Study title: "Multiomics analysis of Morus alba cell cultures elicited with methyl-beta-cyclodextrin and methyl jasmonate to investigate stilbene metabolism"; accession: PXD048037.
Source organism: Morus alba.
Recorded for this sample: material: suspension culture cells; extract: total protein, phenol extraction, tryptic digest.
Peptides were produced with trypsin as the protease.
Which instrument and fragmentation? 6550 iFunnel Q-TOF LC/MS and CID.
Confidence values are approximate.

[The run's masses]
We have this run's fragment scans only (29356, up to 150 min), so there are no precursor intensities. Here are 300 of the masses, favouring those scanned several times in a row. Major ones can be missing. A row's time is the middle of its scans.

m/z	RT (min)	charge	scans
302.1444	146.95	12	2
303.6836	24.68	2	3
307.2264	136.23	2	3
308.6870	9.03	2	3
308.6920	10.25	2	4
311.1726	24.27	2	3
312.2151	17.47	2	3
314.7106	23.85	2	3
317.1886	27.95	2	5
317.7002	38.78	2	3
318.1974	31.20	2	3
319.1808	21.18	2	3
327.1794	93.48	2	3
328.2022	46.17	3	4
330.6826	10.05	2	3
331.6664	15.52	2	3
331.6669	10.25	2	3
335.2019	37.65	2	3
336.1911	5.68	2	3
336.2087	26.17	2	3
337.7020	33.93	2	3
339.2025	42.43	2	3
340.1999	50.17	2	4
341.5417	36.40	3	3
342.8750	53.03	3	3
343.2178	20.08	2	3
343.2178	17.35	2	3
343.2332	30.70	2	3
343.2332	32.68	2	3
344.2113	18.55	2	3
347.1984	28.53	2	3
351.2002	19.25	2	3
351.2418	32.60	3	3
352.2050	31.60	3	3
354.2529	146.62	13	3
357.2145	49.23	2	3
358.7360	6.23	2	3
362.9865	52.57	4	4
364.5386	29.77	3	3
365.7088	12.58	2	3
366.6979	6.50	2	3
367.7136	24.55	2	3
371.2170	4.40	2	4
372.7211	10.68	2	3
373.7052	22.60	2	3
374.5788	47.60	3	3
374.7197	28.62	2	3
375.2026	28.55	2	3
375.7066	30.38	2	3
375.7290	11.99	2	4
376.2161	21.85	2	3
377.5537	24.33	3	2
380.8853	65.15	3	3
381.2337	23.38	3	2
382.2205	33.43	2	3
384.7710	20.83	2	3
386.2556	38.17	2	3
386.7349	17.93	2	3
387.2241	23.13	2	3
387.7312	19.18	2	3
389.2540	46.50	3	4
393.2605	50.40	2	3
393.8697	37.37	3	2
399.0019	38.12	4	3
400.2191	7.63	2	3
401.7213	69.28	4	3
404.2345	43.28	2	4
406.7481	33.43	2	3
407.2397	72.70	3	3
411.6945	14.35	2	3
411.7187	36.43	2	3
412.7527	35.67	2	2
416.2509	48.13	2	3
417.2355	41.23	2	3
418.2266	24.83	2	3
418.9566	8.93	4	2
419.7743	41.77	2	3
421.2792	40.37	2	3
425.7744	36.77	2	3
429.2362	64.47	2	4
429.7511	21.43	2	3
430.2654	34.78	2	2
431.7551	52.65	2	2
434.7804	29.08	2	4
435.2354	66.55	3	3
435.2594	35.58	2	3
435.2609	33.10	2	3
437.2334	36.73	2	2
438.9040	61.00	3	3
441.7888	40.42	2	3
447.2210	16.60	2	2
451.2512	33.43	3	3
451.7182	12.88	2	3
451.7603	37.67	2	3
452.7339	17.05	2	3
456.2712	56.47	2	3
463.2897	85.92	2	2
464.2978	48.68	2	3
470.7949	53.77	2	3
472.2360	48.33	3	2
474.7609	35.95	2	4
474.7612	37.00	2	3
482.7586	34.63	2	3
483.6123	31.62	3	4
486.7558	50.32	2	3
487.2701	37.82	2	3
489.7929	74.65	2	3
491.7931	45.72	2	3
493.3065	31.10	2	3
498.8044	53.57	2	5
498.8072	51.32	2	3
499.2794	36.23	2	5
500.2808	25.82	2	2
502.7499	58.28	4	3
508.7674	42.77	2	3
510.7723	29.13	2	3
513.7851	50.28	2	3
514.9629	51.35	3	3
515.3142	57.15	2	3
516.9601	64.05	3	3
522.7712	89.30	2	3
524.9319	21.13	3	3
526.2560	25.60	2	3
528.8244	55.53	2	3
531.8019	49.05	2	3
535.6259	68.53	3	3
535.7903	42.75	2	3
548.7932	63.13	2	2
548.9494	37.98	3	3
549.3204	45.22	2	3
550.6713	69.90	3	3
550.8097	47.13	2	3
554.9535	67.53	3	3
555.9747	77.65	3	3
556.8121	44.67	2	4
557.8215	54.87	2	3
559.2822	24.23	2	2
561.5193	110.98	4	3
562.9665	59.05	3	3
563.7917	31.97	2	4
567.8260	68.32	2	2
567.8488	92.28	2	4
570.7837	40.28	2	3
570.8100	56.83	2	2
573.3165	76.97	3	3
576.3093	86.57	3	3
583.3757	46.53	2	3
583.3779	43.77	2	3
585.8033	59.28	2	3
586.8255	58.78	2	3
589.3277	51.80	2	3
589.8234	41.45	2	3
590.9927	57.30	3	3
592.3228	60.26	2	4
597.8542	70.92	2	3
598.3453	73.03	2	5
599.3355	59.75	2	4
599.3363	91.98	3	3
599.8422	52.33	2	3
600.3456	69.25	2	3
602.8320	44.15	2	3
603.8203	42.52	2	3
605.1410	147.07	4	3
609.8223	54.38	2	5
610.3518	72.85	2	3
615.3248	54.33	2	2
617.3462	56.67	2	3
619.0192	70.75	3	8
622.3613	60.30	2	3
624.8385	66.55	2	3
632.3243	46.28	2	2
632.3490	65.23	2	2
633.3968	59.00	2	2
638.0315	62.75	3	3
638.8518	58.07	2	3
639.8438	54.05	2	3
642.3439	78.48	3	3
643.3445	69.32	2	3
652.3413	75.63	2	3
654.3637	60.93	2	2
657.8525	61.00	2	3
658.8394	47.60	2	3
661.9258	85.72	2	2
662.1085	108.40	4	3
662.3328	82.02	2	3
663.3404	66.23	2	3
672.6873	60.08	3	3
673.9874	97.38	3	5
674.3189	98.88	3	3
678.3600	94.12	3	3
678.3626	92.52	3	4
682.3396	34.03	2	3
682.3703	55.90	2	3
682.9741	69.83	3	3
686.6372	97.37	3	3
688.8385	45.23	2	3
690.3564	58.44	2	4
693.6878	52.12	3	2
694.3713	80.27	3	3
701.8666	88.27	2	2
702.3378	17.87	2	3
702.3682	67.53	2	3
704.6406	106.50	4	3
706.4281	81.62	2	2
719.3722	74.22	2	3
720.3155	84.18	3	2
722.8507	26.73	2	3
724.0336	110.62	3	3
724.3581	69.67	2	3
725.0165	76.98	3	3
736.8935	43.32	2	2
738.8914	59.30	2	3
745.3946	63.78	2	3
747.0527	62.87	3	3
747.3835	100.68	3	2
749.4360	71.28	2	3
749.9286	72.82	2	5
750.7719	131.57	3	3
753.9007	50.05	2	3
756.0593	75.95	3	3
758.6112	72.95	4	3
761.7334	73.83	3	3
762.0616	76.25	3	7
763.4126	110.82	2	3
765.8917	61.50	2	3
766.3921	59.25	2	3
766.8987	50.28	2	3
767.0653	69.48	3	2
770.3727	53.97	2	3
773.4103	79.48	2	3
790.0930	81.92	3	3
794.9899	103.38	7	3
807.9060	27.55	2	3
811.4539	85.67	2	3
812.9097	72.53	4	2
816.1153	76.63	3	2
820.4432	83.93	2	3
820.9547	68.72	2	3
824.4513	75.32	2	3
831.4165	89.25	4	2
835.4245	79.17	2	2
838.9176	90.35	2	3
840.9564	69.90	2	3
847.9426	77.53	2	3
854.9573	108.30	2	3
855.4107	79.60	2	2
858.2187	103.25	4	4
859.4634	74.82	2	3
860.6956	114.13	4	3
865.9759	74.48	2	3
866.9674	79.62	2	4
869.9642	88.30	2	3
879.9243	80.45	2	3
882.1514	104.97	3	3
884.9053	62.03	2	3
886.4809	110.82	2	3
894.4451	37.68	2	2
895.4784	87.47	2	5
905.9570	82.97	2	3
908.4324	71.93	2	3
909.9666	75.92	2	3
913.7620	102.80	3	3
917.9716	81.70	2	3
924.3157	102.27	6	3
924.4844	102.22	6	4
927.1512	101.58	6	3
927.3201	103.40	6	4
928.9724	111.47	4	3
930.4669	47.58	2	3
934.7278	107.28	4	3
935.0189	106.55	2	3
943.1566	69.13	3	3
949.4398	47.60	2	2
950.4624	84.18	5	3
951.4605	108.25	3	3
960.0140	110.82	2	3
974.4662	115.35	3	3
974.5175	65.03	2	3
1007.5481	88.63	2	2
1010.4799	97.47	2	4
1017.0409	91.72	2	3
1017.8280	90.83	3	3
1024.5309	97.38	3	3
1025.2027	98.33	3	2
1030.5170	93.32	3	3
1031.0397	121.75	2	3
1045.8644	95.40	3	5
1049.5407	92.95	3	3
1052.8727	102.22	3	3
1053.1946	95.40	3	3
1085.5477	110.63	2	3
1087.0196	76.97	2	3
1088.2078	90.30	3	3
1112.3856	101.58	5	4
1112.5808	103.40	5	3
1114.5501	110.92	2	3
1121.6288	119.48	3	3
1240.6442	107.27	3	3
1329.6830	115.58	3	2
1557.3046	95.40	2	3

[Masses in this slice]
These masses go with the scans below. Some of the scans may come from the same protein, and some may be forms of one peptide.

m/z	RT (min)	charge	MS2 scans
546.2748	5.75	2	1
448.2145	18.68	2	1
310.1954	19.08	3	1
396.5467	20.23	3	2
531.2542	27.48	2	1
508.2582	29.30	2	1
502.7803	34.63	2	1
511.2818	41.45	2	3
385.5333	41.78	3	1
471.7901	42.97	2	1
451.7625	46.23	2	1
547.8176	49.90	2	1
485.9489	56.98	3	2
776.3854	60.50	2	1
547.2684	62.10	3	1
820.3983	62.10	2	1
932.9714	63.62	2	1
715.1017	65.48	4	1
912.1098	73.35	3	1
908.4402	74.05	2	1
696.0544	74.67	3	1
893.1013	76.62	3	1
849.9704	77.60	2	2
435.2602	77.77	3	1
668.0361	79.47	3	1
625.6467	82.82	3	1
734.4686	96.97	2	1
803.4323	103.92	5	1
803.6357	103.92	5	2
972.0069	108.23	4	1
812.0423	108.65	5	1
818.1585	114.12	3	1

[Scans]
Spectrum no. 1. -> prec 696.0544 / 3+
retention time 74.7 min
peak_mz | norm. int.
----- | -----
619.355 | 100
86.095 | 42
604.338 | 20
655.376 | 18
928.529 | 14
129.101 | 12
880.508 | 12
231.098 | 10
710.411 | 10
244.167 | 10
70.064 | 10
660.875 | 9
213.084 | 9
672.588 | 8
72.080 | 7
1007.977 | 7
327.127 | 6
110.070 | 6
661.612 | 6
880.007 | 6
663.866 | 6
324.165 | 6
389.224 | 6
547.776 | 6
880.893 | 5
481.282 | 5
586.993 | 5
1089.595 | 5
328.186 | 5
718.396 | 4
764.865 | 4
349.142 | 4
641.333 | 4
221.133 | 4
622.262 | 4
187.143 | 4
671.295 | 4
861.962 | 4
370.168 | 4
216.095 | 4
Assignments:
y17³⁺: 619.355
L/I immonium: 86.095
y11²⁺: 604.338
y6: 655.376
y17²⁺: 928.529
y1-H2O: 129.101
y16²⁺ isotope: 880.508
b2: 231.098
y13²⁺: 710.411
y2: 244.167
P immonium: 70.064
y12²⁺: 660.875
b2-H2O: 213.084
V immonium: 72.080
PDN internal: 327.127
y16²⁺: 880.007
y6²⁺: 328.186
What it could be:
1) ETPPELVLPDNILPDKAPK [0.90]
From: Gamma carbonic anhydrase 1 (L484_009014, W9RQB8, Morus notabilis)

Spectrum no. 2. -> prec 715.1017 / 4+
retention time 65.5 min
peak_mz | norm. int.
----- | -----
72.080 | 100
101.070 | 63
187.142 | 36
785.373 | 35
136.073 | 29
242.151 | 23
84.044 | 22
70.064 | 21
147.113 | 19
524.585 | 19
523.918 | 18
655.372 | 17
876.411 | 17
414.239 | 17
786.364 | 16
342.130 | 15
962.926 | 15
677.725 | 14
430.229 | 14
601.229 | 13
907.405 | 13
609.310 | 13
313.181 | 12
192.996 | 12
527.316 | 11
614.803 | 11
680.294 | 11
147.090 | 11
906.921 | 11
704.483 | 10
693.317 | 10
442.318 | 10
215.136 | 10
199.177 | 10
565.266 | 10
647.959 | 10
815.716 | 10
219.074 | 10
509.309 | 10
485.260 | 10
Assignments:
V immonium: 72.080
Q immonium: 101.070
a2: 187.142
y14²⁺: 785.373
Y immonium: 136.073
LQ internal: 242.151
E-H2O immonium: 84.044
P immonium: 70.064
y1: 147.113
y14³⁺: 523.918
b6: 655.372
b4: 414.239
PDE internal: 342.130
y4: 430.229
PDEVC[Carbamidomethyl] internal: 601.229
b5: 527.316
y11²⁺: 614.803
y16²⁺: 906.921
b2: 215.136
y10²⁺: 565.266
b5-H2O: 509.309
y9²⁺: 485.260
What it could be:
1) TLQALQYVQENPDEVC[Carbamidomethyl]PAGWKPGEK [0.90]
From: thioredoxin-dependent peroxiredoxin (L484_018842, W9S0A5, Morus notabilis)

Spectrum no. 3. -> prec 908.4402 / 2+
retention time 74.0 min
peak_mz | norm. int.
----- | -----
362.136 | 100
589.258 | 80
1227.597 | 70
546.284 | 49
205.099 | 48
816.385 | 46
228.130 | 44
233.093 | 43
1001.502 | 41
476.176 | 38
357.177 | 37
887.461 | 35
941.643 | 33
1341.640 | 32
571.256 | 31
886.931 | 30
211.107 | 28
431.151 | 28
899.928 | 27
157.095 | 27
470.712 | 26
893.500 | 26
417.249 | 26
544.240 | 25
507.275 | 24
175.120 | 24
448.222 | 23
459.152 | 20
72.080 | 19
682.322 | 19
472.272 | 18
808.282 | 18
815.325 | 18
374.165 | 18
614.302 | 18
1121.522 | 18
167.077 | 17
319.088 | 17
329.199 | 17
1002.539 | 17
Assignments:
b3: 362.136
b5: 589.258
y10: 1227.597
y4: 546.284
a2: 205.099
b2: 233.093
y8: 1001.502
EIN internal: 357.177
y7: 887.461
y11: 1341.640
b5-H2O: 571.256
y1: 175.120
PENPIM internal: 682.322
y10²⁺: 614.302
b10-H2O: 1121.522
What it could be:
1) TMEINPENPIMEELR [0.99]
From: Heat shock cognate protein 80 (L484_020213, W9RXY8, Morus notabilis)

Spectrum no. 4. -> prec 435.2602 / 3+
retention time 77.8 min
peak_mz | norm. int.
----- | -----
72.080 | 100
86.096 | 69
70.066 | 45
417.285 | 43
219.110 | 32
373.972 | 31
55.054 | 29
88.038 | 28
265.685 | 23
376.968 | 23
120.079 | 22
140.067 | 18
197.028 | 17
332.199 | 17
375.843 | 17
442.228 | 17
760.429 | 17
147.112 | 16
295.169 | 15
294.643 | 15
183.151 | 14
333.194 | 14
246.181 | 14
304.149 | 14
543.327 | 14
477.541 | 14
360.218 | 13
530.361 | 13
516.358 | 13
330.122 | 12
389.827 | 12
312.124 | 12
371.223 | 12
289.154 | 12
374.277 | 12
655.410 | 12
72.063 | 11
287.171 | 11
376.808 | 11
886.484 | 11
Assignments:
L/I immonium: 86.096
D immonium: 88.038
y3: 332.199
y7: 760.429
y1: 147.112
What it could be:
1) KISSKDSLLANK [0.45]
2) anything else [0.55]
From: non-specific serine/threonine protein kinase (L484_011535, W9RD63, Morus notabilis), if the peptide is right

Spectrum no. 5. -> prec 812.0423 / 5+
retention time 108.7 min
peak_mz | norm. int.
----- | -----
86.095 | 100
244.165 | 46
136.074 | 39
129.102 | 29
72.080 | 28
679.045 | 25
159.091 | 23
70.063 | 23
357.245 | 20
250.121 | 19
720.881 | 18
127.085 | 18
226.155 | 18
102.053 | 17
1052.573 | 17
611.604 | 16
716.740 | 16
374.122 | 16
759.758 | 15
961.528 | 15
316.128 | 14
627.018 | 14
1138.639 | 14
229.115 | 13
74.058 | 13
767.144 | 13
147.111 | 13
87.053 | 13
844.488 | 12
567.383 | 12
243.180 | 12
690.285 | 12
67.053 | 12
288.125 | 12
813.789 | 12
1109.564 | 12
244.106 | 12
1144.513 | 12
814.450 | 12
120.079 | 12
Assignments:
L/I immonium: 86.095
y2: 244.165
Y immonium: 136.074
y1-H2O: 129.102
V immonium: 72.080
W immonium: 159.091
P immonium: 70.063
y3: 357.245
b2-H2O²⁺: 127.085
y2-H2O: 226.155
E immonium: 102.053
WE internal: 316.128
b20²⁺: 1138.639
ID internal: 229.115
y1: 147.111
y7: 844.488
y5: 567.383
a2: 243.180
b21³⁺: 813.789
b28³⁺: 1109.564
What it could be:
1) K[Carbamyl]VPVLVHHDKPLAESQVILEYIDETWENYPILPK [0.25]
2) KVPVLVHHDK[Carbamyl]PLAESQVILEYIDETWENYPILPK [0.05]
3) anything else [0.70]
The peaks do not settle the modification site.
From: glutathione transferase (L484_023664, W9RGX0, Morus notabilis), if the peptide is right

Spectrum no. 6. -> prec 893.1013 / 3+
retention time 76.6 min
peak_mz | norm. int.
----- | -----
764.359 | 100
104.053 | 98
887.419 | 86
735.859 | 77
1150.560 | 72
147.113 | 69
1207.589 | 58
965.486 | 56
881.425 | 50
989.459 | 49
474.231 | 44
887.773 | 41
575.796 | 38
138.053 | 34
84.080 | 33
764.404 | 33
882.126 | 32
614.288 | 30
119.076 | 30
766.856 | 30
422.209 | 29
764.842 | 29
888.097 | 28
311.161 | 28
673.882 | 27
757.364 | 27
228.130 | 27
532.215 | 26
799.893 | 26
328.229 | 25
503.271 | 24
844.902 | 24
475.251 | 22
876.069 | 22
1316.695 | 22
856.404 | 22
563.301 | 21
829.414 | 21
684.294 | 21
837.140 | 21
Assignments:
y15²⁺: 764.359
M immonium: 104.053
prec-NH3³⁺: 887.419
y14²⁺: 735.859
b12: 1150.560
y1: 147.113
b13: 1207.589
b10: 965.486
b21-H2O²⁺: 989.459
b12²⁺: 575.796
K-NH3 immonium: 84.080
y4: 422.209
y16²⁺: 799.893
b6: 563.301
y7: 829.414
What it could be:
1) HTGPGILSMANAGPGTNGSQFFICTAK [0.90]
From: Peptidyl-prolyl cis-trans isomerase (L484_024957, W9QSX5, Morus notabilis)

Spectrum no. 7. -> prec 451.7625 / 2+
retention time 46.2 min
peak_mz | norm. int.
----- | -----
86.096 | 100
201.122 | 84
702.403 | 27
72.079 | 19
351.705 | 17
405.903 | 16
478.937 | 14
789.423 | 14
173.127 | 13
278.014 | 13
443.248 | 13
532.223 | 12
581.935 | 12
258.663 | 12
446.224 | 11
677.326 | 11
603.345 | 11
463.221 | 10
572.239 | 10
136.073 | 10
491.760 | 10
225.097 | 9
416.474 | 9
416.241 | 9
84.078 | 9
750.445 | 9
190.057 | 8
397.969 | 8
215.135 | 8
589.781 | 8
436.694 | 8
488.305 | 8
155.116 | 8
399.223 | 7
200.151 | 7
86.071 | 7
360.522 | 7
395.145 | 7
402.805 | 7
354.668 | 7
Assignments:
L/I immonium: 86.096
b2: 201.122
y6: 702.403
V immonium: 72.079
y6²⁺: 351.705
y7: 789.423
a2: 173.127
prec-NH3²⁺: 443.248
y5: 603.345
y4: 488.305
What it could be:
1) LSVDVLEK [0.95]
From: Protein ATEB1 homolog 2 (L484_005306, W9QQ60, Morus notabilis)

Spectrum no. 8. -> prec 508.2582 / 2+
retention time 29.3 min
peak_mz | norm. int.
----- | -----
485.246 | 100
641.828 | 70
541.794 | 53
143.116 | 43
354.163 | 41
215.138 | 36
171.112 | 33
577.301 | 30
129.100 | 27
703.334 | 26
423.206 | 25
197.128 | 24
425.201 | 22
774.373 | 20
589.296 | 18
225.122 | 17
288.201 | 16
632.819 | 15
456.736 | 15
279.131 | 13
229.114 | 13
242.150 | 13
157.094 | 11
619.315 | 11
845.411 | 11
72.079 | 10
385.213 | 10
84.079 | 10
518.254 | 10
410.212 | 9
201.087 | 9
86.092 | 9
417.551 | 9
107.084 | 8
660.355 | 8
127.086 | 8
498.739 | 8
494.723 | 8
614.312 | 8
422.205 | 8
Assignments:
a2: 143.116
b2: 171.112
y6: 703.334
y8²⁺: 423.206
y7: 774.373
y5: 589.296
y2: 288.201
b3: 242.150
y8: 845.411
y3-H2O: 385.213
y4: 518.254
What it could be:
1) GLAANADDLR [0.90]
From: Putative plastid-lipid-associated protein 6 (L484_011714, W9RJ49, Morus notabilis)

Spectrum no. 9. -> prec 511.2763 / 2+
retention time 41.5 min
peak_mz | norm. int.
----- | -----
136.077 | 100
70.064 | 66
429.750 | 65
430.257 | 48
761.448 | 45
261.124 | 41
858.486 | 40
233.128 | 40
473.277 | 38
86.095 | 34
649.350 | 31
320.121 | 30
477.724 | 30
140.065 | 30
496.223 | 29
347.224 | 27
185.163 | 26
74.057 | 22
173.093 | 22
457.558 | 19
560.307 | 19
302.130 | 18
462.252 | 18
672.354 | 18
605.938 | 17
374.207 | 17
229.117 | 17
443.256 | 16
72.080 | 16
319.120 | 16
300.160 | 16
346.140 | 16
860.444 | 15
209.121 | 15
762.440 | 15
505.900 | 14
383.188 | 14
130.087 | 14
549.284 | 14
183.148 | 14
Assignments:
Y immonium: 136.077
P immonium: 70.064
y8²⁺: 429.750
y7: 761.448
b2: 261.124
y8: 858.486
a2: 233.128
b4: 473.277
L/I immonium: 86.095
y3: 347.224
b5: 560.307
y4: 462.252
b3: 374.207
V immonium: 72.080
y1-NH3: 130.087
y5: 549.284
What it could be:
1) YPLVSDVTK [0.90]
From: thioredoxin-dependent peroxiredoxin (L484_018842, W9S0A5, Morus notabilis)

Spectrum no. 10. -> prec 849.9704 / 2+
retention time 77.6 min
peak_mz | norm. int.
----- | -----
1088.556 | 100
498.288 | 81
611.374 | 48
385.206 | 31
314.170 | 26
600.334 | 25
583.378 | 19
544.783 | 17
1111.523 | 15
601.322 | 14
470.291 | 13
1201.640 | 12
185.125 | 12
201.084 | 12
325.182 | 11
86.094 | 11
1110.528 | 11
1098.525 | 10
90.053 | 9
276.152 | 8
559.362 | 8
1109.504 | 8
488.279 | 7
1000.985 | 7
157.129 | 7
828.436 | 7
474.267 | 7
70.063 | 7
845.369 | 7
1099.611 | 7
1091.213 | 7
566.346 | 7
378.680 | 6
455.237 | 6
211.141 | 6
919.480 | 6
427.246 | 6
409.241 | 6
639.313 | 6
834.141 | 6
Assignments:
y9: 1088.556
b5: 498.288
b6: 611.374
b4: 385.206
IAE internal: 314.170
y5: 600.334
a6: 583.378
y9²⁺: 544.783
y10²⁺: 601.322
a5: 470.291
y10: 1201.640
b2: 185.125
AE internal: 201.084
PNI internal: 325.182
L/I immonium: 86.094
y2: 276.152
y7: 828.436
P immonium: 70.063
b10: 1099.611
IP internal: 211.141
What it could be:
1) AIAELIPYEVPNIEK [0.90]
From: Clathrin light chain (L484_012108, W9RNL7, Morus notabilis)

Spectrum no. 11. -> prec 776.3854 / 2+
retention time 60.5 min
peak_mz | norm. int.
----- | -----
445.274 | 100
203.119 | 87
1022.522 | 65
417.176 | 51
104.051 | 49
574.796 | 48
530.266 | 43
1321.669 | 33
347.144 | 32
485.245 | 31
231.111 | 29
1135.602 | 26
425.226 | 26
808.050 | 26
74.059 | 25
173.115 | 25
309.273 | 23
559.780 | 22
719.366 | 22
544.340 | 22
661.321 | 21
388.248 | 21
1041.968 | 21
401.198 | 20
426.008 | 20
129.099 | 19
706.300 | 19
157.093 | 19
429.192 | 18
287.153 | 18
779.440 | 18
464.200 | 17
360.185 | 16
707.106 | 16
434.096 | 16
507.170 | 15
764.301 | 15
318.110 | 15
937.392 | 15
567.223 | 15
Assignments:
y4: 445.274
a2: 203.119
y9: 1022.522
b4: 417.176
M immonium: 104.051
b5: 530.266
y12: 1321.669
b2: 231.111
y10: 1135.602
y10-NH3²⁺: 559.780
y5: 544.340
y12²⁺: 661.321
y3: 388.248
b8: 937.392
What it could be:
1) MVDAIDEYAVGQLK [0.90]
From: Heat shock cognate protein 80 (L484_020213, W9RXY8, Morus notabilis)

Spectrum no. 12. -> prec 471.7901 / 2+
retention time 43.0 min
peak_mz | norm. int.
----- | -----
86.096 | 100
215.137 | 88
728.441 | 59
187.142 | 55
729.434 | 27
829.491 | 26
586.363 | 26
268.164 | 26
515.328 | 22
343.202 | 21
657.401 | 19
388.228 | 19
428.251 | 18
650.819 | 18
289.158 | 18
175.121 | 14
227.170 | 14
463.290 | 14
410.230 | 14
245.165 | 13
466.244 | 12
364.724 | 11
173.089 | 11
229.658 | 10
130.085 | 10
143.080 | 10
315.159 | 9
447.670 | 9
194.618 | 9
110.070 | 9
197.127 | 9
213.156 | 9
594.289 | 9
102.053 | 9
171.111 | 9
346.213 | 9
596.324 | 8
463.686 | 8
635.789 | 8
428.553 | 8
Assignments: -
What it could be: unknown

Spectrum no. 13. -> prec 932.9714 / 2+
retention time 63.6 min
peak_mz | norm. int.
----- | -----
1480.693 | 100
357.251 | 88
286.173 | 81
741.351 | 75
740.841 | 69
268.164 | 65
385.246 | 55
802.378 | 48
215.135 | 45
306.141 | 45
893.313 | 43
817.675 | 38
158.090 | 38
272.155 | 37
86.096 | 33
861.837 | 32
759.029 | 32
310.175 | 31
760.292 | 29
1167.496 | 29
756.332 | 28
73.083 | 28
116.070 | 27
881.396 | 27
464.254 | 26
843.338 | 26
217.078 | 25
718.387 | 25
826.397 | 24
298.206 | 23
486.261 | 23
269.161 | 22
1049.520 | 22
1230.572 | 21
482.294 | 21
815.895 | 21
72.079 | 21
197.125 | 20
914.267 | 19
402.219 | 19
Assignments:
y13: 1480.693
b3: 286.173
y13²⁺: 740.841
b3-H2O: 268.164
b4: 385.246
b2: 215.135
L/I immonium: 86.096
y2: 310.175
y4-H2O: 464.254
b5: 482.294
V immonium: 72.079
b2-H2O: 197.125
What it could be:
1) ITAVPATDEEIWGATYK [0.90]
From: DUF3700 domain-containing protein (L484_007352, W9QVD1, Morus notabilis)

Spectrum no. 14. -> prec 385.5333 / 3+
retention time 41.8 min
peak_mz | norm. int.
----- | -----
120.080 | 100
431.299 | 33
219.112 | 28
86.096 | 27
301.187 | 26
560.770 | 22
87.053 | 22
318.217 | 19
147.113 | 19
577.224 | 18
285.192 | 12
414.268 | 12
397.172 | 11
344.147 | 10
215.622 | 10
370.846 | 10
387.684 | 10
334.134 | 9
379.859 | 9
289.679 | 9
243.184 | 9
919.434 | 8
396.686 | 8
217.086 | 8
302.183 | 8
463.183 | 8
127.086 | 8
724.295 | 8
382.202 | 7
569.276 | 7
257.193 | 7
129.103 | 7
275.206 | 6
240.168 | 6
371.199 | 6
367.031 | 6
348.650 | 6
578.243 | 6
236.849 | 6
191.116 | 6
Assignments:
F immonium: 120.080
y3: 431.299
b2: 219.112
L/I immonium: 86.096
y2-NH3: 301.187
y2: 318.217
y1: 147.113
b5: 577.224
IK[Carbamyl] internal: 285.192
y3-NH3: 414.268
prec-NH3³⁺: 379.859
b4: 463.183
b6: 724.295
y1-H2O: 129.103
a2: 191.116
What it could be:
1) FADENFIK[Carbamyl]K [0.90]
From: Peptidyl-prolyl cis-trans isomerase (L484_024957, W9QSX5, Morus notabilis)

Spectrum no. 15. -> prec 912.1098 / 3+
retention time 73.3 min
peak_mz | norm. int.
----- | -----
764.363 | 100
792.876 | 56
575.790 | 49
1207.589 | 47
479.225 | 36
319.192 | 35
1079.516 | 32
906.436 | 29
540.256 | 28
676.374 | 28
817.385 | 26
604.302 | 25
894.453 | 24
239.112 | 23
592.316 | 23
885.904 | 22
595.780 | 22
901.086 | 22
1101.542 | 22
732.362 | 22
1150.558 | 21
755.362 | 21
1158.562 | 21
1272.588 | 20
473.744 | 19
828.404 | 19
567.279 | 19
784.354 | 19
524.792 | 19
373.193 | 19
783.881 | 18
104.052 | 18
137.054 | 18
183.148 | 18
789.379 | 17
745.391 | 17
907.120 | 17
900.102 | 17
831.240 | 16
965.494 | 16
Compared with scan 6, the neutral mass is about 57.03 Da heavier. Recurring here: that scan's b10, b12, b12²⁺ and b13. Moved by the same mass, divided by the ion's charge: scan 6's y4 to 479.225, y14²⁺ to 764.363, y15²⁺ to 792.876, y16²⁺ to 828.404.
Assignments:
y14²⁺: 764.363
y15²⁺: 792.876
b12²⁺: 575.790
b13: 1207.589
y4: 479.225
y3: 319.192
b11: 1079.516
prec-NH3³⁺: 906.436
b7: 676.374
b18²⁺: 817.385
b13²⁺: 604.302
b9: 894.453
b2: 239.112
y5: 592.316
b13-NH3²⁺: 595.780
y9: 1101.542
b12: 1150.558
y14-H2O²⁺: 755.362
y10: 1158.562
y11: 1272.588
y16²⁺: 828.404
b12-NH3²⁺: 567.279
y15-NH3²⁺: 784.354
y15-H2O²⁺: 783.881
M immonium: 104.052
b8-H2O: 745.391
b10: 965.494
What it could be:
1) HTGPGILSMANAGPGTNGSQFFIC[Carbamidomethyl]TAK [0.99]
From: Peptidyl-prolyl cis-trans isomerase (L484_024957, W9QSX5, Morus notabilis)

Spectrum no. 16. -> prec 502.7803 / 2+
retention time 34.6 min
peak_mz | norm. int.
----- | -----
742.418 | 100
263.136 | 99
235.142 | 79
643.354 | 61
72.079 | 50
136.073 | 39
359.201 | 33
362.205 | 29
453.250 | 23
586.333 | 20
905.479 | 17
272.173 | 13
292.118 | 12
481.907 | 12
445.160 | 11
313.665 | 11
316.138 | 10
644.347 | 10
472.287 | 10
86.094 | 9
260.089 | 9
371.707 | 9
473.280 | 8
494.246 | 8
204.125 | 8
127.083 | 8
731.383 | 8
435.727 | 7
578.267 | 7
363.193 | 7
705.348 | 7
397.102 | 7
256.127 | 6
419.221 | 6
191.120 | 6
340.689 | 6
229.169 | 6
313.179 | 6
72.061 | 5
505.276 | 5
Assignments:
y7: 742.418
b2: 263.136
a2: 235.142
y6: 643.354
V immonium: 72.079
Y immonium: 136.073
y3: 359.201
b3: 362.205
y8²⁺: 453.250
y5: 586.333
y8: 905.479
y2: 272.173
y6-NH3²⁺: 313.665
y4: 472.287
L/I immonium: 86.094
y7²⁺: 371.707
y7-NH3²⁺: 363.193
b4: 419.221
y6-H2O²⁺: 313.179
What it could be:
1) VYVGNLSPR [0.99]
From: Serine/arginine-rich splicing factor 7 (L484_019856, W9SK82, Morus notabilis)

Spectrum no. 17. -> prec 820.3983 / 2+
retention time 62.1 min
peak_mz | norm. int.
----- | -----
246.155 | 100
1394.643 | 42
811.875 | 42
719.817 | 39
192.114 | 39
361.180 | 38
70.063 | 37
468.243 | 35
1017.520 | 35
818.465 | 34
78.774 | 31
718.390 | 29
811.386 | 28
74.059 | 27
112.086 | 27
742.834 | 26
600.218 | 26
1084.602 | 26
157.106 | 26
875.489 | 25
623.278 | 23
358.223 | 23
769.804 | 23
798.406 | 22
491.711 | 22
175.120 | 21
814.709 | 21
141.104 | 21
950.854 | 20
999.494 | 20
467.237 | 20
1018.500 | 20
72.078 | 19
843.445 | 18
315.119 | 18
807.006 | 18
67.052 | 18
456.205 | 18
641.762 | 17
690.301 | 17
Assignments:
y2: 246.155
b12: 1394.643
prec-NH3²⁺: 811.875
y3: 361.180
P immonium: 70.063
b9: 1017.520
prec-H2O²⁺: 811.386
R-NH3 immonium: 112.086
y5: 623.278
y1: 175.120
b9-H2O: 999.494
What it could be:
1) RPPGYAFIDFDDAR [0.90]
From: Serine/arginine-rich splicing factor 7 (L484_019856, W9SK82, Morus notabilis)

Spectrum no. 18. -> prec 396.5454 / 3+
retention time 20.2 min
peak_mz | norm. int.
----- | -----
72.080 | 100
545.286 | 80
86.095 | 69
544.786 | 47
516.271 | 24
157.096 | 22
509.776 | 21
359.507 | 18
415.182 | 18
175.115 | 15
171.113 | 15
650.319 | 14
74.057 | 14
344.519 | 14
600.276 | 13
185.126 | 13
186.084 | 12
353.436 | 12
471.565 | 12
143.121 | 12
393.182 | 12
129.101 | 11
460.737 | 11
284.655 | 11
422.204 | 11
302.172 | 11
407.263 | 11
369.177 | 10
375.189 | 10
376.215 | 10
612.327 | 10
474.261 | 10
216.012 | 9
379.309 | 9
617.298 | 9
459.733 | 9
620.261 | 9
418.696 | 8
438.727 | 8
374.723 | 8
Assignments: -
What it could be: unassigned

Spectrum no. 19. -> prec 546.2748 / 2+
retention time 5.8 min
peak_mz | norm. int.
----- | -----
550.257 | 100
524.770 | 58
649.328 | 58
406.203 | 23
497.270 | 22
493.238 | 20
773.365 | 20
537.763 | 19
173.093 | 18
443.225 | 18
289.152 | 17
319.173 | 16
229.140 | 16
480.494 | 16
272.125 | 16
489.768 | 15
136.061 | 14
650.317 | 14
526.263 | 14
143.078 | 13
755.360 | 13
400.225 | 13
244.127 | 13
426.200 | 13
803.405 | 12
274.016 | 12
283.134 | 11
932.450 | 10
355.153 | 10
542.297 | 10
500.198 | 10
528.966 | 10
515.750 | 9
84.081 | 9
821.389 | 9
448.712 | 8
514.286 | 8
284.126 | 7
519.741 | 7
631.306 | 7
Assignments:
y6: 550.257
y7: 649.328
y4: 406.203
y5: 493.238
b8: 773.365
prec-NH3²⁺: 537.763
b4: 443.225
y3: 319.173
b3: 272.125
b8-H2O: 755.360
a3: 244.127
b4-NH3: 426.200
y8-NH3: 803.405
y9-NH3: 932.450
b5: 542.297
y7-H2O: 631.306
What it could be:
1) AAEK[Carbamyl]VGSSSGR [0.90]
From: Peptidyl-prolyl cis-trans isomerase (L484_024957, W9QSX5, Morus notabilis)

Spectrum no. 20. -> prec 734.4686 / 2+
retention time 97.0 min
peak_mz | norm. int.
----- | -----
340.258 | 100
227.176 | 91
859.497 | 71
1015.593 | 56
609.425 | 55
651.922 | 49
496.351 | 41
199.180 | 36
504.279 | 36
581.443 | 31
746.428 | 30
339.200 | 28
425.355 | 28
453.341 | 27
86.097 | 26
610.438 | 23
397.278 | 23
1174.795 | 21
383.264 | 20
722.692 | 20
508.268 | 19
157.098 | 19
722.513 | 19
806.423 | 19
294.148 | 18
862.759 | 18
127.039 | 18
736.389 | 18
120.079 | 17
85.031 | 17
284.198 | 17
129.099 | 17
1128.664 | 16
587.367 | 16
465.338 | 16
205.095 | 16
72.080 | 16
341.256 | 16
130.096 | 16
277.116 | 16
Assignments:
b3: 340.258
b2: 227.176
y7: 859.497
y9: 1015.593
b6: 609.425
b12²⁺: 651.922
a2: 199.180
y4: 504.279
y6: 746.428
PLQ internal: 339.200
b4: 453.341
L/I immonium: 86.097
ILLG internal: 397.278
b11: 1174.795
LLGV internal: 383.264
GV internal: 157.098
b7: 722.513
y2: 294.148
F immonium: 120.079
y10: 1128.664
V immonium: 72.080
y2-NH3: 277.116
What it could be:
1) LILLGVINKPLQF [0.99]
From: Cinnamyl alcohol dehydrogenase (CAD1, A0A679C7U4, Morus alba)

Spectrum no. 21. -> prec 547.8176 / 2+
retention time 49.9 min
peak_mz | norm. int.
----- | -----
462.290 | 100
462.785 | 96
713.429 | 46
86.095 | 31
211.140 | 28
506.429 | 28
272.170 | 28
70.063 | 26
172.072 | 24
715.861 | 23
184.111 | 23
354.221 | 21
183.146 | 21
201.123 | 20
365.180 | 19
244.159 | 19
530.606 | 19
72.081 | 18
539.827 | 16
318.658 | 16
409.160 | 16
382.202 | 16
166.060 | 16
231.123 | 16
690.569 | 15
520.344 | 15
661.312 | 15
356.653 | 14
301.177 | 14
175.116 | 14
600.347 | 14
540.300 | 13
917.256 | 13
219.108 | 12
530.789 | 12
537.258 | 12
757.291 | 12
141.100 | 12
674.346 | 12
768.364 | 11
Assignments:
y8²⁺: 462.290
y6: 713.429
L/I immonium: 86.095
y2: 272.170
P immonium: 70.063
b2: 172.072
b4-NH3: 365.180
b4: 382.202
y1: 175.116
y5: 600.347
What it could be:
1) GNPIITNLPR [0.99]
From: Ferredoxin--nitrite reductase, chloroplastic (S5FS06, Morus alba)

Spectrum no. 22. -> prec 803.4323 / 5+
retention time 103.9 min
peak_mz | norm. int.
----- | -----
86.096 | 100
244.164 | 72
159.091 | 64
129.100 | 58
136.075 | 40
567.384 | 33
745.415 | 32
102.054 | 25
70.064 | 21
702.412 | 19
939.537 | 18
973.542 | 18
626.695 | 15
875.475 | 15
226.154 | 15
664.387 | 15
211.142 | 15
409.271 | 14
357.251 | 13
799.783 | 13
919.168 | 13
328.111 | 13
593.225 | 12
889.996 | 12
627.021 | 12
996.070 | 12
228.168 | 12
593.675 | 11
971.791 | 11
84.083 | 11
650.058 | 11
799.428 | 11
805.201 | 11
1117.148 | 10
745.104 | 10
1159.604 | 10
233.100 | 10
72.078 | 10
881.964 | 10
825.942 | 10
Assignments:
L/I immonium: 86.096
y2: 244.164
W immonium: 159.091
Y immonium: 136.075
y5: 567.384
E immonium: 102.054
P immonium: 70.064
b17²⁺: 939.537
y8: 973.542
b17³⁺: 626.695
b23³⁺: 875.475
y2-H2O: 226.154
b18³⁺: 664.387
b2-NH3: 211.142
y3: 357.251
b16²⁺: 889.996
b18²⁺: 996.070
b2: 228.168
b16³⁺: 593.675
b20²⁺: 1117.148
b20³⁺: 745.104
y9: 1159.604
V immonium: 72.078
What it could be:
1) KVPVLVHHDKPLAESQVILEYIDETWENYPILPK [0.90]
From: glutathione transferase (L484_023664, W9RGX0, Morus notabilis)

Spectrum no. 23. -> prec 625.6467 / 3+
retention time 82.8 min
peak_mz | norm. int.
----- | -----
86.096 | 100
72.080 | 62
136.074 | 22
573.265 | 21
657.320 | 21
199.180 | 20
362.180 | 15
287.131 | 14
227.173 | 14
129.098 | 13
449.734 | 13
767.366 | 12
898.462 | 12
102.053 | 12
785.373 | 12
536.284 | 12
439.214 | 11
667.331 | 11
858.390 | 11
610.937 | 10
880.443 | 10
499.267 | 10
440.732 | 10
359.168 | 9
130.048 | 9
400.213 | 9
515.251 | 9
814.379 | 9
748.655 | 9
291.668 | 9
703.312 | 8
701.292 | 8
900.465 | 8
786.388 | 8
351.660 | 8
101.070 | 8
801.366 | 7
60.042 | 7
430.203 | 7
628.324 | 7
Assignments:
L/I immonium: 86.096
Y immonium: 136.074
y5: 657.320
a2: 199.180
b2: 227.173
y7²⁺: 449.734
y6-H2O: 767.366
y7: 898.462
E immonium: 102.053
y6: 785.373
y3: 439.214
b6-H2O: 667.331
y7-H2O: 880.443
y7-H2O²⁺: 440.732
b7: 814.379
a7: 786.388
Q immonium: 101.070
What it could be:
1) IIEEAEEYIQAFYEK [0.90]
From: Clathrin light chain (L484_012108, W9RNL7, Morus notabilis)

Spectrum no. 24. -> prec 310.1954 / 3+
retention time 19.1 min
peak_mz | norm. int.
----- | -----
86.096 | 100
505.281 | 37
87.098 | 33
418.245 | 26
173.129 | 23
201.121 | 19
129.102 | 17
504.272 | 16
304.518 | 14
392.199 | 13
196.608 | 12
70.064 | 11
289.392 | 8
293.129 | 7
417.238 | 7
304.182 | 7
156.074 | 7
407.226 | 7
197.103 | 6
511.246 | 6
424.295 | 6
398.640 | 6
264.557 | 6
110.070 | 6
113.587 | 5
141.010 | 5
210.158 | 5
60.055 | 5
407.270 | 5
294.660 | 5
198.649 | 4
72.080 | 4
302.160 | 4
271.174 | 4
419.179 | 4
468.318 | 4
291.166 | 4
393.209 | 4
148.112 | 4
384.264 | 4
Assignments: -
What it could be: unidentified

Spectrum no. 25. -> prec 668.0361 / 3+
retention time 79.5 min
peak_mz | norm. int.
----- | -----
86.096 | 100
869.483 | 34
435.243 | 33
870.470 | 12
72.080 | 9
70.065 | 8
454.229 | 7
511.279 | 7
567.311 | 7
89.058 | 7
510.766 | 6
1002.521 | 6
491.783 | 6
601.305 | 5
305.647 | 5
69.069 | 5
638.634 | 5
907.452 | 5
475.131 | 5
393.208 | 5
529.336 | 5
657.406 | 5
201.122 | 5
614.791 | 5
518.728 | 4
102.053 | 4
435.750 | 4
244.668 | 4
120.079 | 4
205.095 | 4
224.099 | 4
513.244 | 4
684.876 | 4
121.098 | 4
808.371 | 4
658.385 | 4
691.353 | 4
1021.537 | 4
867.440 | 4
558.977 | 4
Assignments:
L/I immonium: 86.096
y8: 869.483
y8²⁺: 435.243
V immonium: 72.080
P immonium: 70.065
b8²⁺: 454.229
b10²⁺: 567.311
b9²⁺: 510.766
b9-H2O: 1002.521
y9²⁺: 491.783
b8: 907.452
y5: 529.336
y6: 657.406
b2: 201.122
b7: 808.371
What it could be:
1) SISK[Carbamyl]AYDVLIPDQGIALR [0.25]
2) anything else [0.75]
From: thioredoxin-dependent peroxiredoxin (L484_018842, W9S0A5, Morus notabilis), if the peptide is right

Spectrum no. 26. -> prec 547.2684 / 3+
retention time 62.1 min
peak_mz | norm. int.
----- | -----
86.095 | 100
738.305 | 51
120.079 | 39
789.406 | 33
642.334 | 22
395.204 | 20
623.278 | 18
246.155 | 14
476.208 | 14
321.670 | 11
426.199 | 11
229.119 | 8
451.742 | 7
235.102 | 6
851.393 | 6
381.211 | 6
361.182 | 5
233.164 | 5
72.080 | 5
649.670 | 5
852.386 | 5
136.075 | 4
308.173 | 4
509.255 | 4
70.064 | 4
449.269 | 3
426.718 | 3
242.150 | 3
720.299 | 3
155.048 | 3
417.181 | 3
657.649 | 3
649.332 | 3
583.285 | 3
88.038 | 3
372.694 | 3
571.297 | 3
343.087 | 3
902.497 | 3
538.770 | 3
Same neutral mass as scan 17, at another charge and at about the same time. The peaks in common include that scan's y2, y3 and y5.
Assignments:
L/I immonium: 86.095
y6: 738.305
F immonium: 120.079
b7: 789.406
b6: 642.334
b7²⁺: 395.204
y5: 623.278
y2: 246.155
y4: 476.208
b6²⁺: 321.670
y7²⁺: 426.199
ID internal: 229.119
b8²⁺: 451.742
y7: 851.393
y3: 361.182
Y immonium: 136.075
b9²⁺: 509.255
P immonium: 70.064
y6-H2O: 720.299
PGYAFI internal: 649.332
D immonium: 88.038
b5: 571.297
b8: 902.497
What it could be:
1) RPPGYAFIDFDDAR [0.99]
From: Serine/arginine-rich splicing factor 7 (L484_019856, W9SK82, Morus notabilis)

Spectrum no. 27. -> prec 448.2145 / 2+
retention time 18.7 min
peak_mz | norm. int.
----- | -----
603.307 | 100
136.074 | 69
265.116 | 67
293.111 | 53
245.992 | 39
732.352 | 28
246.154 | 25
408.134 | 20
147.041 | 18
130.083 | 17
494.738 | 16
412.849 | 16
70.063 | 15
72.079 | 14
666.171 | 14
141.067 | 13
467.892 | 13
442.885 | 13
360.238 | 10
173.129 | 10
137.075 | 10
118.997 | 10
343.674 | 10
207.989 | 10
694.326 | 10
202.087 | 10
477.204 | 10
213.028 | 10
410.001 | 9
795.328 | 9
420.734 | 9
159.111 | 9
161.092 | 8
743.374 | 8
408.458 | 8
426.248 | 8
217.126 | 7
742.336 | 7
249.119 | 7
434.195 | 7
Assignments:
y5: 603.307
Y immonium: 136.074
a2: 265.116
b2: 293.111
y6: 732.352
y2: 246.154
b3: 408.134
What it could be:
1) YQ[Deamidated]DELAR [0.85]
2) anything else [0.15]
From: ATPase family AAA domain-containing protein 3 (L484_014591, W9RLP8, Morus notabilis)

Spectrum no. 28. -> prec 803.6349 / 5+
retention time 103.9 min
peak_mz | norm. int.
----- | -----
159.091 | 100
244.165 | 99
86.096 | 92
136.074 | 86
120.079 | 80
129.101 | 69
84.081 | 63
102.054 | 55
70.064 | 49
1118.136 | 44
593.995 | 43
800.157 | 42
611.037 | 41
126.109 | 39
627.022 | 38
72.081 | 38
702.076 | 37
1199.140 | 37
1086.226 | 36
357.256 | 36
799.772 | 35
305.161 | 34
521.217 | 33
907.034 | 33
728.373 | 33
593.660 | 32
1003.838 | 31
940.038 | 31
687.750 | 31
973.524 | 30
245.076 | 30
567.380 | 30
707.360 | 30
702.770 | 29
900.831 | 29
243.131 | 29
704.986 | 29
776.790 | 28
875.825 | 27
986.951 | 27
Assignments:
W immonium: 159.091
y2: 244.165
L/I immonium: 86.096
Y immonium: 136.074
y1-H2O: 129.101
K-NH3 immonium: 84.081
E immonium: 102.054
P immonium: 70.064
b16³⁺ isotope: 593.995
V immonium: 72.081
b19³⁺: 702.076
y3: 357.256
EYID internal: 521.217
b16³⁺: 593.660
y8: 973.524
y5: 567.380
What it could be:
1) KVPVLVHHDKPLAESQVILEYIDETWENYPILPK at M+1 [0.50]
2) KVPVLVHHDKPLAESQ[Deamidated]VILEYIDETWENYPILPK [0.10]
3) anything else [0.40]
The 1 Da shift has two readings: isotope or deamidation.
From: glutathione transferase (L484_023664, W9RGX0, Morus notabilis), if the peptide is right

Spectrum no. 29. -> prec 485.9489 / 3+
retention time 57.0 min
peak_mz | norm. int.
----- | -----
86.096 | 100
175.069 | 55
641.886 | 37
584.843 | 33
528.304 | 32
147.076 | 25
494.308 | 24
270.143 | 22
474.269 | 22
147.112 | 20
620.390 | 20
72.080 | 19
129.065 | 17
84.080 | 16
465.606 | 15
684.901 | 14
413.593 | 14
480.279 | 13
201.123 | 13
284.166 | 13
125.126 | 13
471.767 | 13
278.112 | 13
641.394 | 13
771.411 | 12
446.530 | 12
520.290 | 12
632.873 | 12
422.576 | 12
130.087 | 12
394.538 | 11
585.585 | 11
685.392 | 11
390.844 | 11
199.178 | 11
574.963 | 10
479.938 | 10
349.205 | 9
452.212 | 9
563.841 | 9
Assignments:
L/I immonium: 86.096
b2: 175.069
y9²⁺: 584.843
y8²⁺: 528.304
a2: 147.076
y4: 494.308
b3-H2O: 270.143
y1: 147.112
K-NH3 immonium: 84.080
y11²⁺: 684.901
prec-NH3³⁺: 480.279
SL internal: 201.123
y7²⁺: 471.767
YN internal: 278.112
y10²⁺: 641.394
y6: 771.411
y10-NH3²⁺: 632.873
y1-NH3: 130.087
prec-H2O³⁺: 479.938
What it could be:
1) SSLLIK[Carbamyl]YNPIHK [0.90]
From: glutathione transferase (L484_023664, W9RGX0, Morus notabilis)

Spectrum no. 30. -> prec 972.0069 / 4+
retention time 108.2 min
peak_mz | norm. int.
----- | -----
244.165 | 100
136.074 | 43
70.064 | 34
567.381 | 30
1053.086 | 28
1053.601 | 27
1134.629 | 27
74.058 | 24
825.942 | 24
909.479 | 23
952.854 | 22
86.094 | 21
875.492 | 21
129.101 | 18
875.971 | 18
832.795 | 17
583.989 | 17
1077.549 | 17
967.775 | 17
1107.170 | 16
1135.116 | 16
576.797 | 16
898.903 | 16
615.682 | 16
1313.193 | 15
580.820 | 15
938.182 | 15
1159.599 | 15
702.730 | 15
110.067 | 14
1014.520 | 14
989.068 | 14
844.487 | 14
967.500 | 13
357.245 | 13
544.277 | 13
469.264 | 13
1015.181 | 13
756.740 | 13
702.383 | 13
Against scan 22, the neutral mass is about 128.13 Da lighter. Recurring here: scan 22's y2, y3, y5 and y9. Moved by the same mass, divided by the ion's charge: scan 22's b16²⁺ to 825.942 (b15²⁺ here), b17²⁺ to 875.492 (b16²⁺ here), b17³⁺ to 583.989 (b16³⁺ here), b20²⁺ to 1053.086 (b19²⁺ here), b20³⁺ to 702.383 (b19³⁺ here).
Assignments:
y2: 244.165
Y immonium: 136.074
P immonium: 70.064
y5: 567.381
b19²⁺: 1053.086
b20²⁺: 1134.629
b15²⁺: 825.942
b24³⁺: 909.479
L/I immonium: 86.094
b16²⁺: 875.492
y1-H2O: 129.101
b22³⁺: 832.795
b16³⁺: 583.989
prec-NH3⁴⁺: 967.775
b23²⁺: 1313.193
y9: 1159.599
b26³⁺: 1014.520
y7: 844.487
prec-H2O⁴⁺: 967.500
y3: 357.245
b20³⁺: 756.740
b19³⁺: 702.383
What it could be:
1) VPVLVHHDKPLAESQVILEYIDETWENYPILPK [0.90]
From: glutathione transferase (L484_023664, W9RGX0, Morus notabilis)

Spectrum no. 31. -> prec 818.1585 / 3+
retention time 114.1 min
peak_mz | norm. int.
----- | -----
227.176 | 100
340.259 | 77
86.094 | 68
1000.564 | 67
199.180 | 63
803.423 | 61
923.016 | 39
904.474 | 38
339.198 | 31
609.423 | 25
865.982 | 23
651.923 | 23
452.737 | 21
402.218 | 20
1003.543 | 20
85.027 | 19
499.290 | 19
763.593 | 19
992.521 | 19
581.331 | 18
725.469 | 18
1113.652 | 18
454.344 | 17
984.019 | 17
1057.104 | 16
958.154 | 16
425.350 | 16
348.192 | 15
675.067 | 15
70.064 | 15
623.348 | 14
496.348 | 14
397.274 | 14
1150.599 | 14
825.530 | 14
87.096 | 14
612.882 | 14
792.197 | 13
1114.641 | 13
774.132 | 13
Relative to scan 20, this peptide measures about 984.53 Da heavier. Shared peaks include scan 20's b2, b3, b6 and b12²⁺.
Assignments:
b2: 227.176
b3: 340.259
L/I immonium: 86.094
y18²⁺: 1000.564
a2: 199.180
y7: 803.423
y8: 904.474
b6: 609.423
y15²⁺: 865.982
b12²⁺: 651.923
y8²⁺: 452.737
y7²⁺: 402.218
y9: 1003.543
b13²⁺: 725.469
y20²⁺: 1113.652
y19²⁺: 1057.104
FVT internal: 348.192
P immonium: 70.064
y10: 1150.599
b15²⁺: 825.530
L/I immonium isotope: 87.096
What it could be:
1) LILLGVINKPLQFVTPMVMLGR [0.90]
From: Cinnamyl alcohol dehydrogenase (CAD1, A0A679C7U4, Morus alba)

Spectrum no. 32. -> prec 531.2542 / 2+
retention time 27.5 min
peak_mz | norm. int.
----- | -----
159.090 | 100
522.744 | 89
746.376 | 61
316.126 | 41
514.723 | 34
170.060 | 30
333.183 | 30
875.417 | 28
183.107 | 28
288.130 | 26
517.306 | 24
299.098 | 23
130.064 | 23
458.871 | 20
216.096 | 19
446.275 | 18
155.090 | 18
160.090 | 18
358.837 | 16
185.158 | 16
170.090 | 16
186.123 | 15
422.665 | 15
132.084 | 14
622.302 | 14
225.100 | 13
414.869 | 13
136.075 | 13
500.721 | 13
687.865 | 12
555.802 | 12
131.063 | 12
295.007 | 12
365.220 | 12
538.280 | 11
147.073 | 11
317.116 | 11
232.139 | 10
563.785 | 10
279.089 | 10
Assignments:
W immonium: 159.090
prec-NH3²⁺: 522.744
y7: 746.376
b2: 316.126
y3: 333.183
y8: 875.417
a2: 288.130
y5: 517.306
y2: 232.139
What it could be:
1) WENDAITGR [0.99]
From: Thioredoxin-like protein Clot (L484_013059, W9QYW1, Morus notabilis)

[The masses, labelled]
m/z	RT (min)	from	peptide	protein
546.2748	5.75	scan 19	AAEK[Carbamyl]VGSSSGR	Peptidyl-prolyl cis-trans isomerase (W9QSX5)
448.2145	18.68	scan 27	YQ[Deamidated]DELAR	ATPase family AAA domain-containing protein 3 (W9RLP8)
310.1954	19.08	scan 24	unknown	-
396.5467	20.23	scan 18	unknown	-
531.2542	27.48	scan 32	WENDAITGR	Thioredoxin-like protein Clot (W9QYW1)
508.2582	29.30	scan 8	GLAANADDLR	Putative plastid-lipid-associated protein 6 (W9RJ49)
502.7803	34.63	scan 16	VYVGNLSPR	Serine/arginine-rich splicing factor 7 (W9SK82)
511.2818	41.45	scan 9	YPLVSDVTK	thioredoxin-dependent peroxiredoxin (W9S0A5)
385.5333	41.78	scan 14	FADENFIK[Carbamyl]K	Peptidyl-prolyl cis-trans isomerase (W9QSX5)
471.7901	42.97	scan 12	unknown	-
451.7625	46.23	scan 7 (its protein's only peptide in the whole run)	LSVDVLEK	Protein ATEB1 homolog 2 (W9QQ60) (rests on one peptide)
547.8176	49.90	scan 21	GNPIITNLPR	Ferredoxin--nitrite reductase, chloroplastic (S5FS06)
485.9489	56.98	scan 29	SSLLIK[Carbamyl]YNPIHK	glutathione transferase (W9RGX0)
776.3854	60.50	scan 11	MVDAIDEYAVGQLK	Heat shock cognate protein 80 (W9RXY8)
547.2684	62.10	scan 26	RPPGYAFIDFDDAR	Serine/arginine-rich splicing factor 7 (W9SK82)
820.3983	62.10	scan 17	RPPGYAFIDFDDAR	Serine/arginine-rich splicing factor 7 (W9SK82)
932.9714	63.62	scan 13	ITAVPATDEEIWGATYK	DUF3700 domain-containing protein (W9QVD1)
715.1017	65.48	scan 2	TLQALQYVQENPDEVC[Carbamidomethyl]PAGWKPGEK	thioredoxin-dependent peroxiredoxin (W9S0A5)
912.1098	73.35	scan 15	HTGPGILSMANAGPGTNGSQFFIC[Carbamidomethyl]TAK	Peptidyl-prolyl cis-trans isomerase (W9QSX5)
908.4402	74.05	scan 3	TMEINPENPIMEELR	Heat shock cognate protein 80 (W9RXY8)
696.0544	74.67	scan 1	ETPPELVLPDNILPDKAPK	Gamma carbonic anhydrase 1 (W9RQB8)
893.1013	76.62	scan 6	HTGPGILSMANAGPGTNGSQFFICTAK	Peptidyl-prolyl cis-trans isomerase (W9QSX5)
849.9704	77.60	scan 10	AIAELIPYEVPNIEK	Clathrin light chain (W9RNL7)
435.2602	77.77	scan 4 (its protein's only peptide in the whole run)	KISSKDSLLANK (only a guess)	non-specific serine/threonine protein kinase (W9RD63), if the peptide is right (rests on one peptide)
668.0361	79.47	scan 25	SISK[Carbamyl]AYDVLIPDQGIALR (only a guess)	thioredoxin-dependent peroxiredoxin (W9S0A5), if the peptide is right
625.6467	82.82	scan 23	IIEEAEEYIQAFYEK	Clathrin light chain (W9RNL7)
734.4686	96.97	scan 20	LILLGVINKPLQF	CAD1
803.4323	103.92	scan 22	KVPVLVHHDKPLAESQVILEYIDETWENYPILPK	glutathione transferase (W9RGX0)
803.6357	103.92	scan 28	KVPVLVHHDKPLAESQVILEYIDETWENYPILPK at M+1 (only a guess)	glutathione transferase (W9RGX0), if the peptide is right
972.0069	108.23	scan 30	VPVLVHHDKPLAESQVILEYIDETWENYPILPK	glutathione transferase (W9RGX0)
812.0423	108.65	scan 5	K[Carbamyl]VPVLVHHDKPLAESQVILEYIDETWENYPILPK (only a guess)	glutathione transferase (W9RGX0), if the peptide is right
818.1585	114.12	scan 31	LILLGVINKPLQFVTPMVMLGR	CAD1

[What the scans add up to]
- Scans 2 and 9: 2 peptides of thioredoxin-dependent peroxiredoxin (L484_018842, W9S0A5, Morus notabilis). These scans cover residues 166-174 and 223-247 of its 263 residues. Scan 25 may belong here too.
- Scans 3 and 11: 2 peptides of Heat shock cognate protein 80 (L484_020213, W9RXY8, Morus notabilis). These scans cover residues 492-505 and 604-618 of its 732 residues.
- Scans 6, 14, 15 and 19: 3 peptides of Peptidyl-prolyl cis-trans isomerase (L484_024957, W9QSX5, Morus notabilis). These scans cover residues 91-126 and 149-159 of its 173 residues.
- Scans 10 and 23: 2 peptides of Clathrin light chain (L484_012108, W9RNL7, Morus notabilis). These scans cover residues 151-165 and 202-216 of its 322 residues.
- Scans 16, 17 and 26: 2 peptides of Serine/arginine-rich splicing factor 7 (L484_019856, W9SK82, Morus notabilis). These scans cover residues 4-12 and 36-49 of its 187 residues.
- Scans 20 and 31: 2 peptides of Cinnamyl alcohol dehydrogenase (CAD1, A0A679C7U4, Morus alba). These scans cover residues 271-292 of its 357 residues.
- Scans 22, 29 and 30: 3 peptides of glutathione transferase (L484_023664, W9RGX0, Morus notabilis). These scans cover residues 41-86 of its 217 residues. Scans 5 and 28 may belong here too.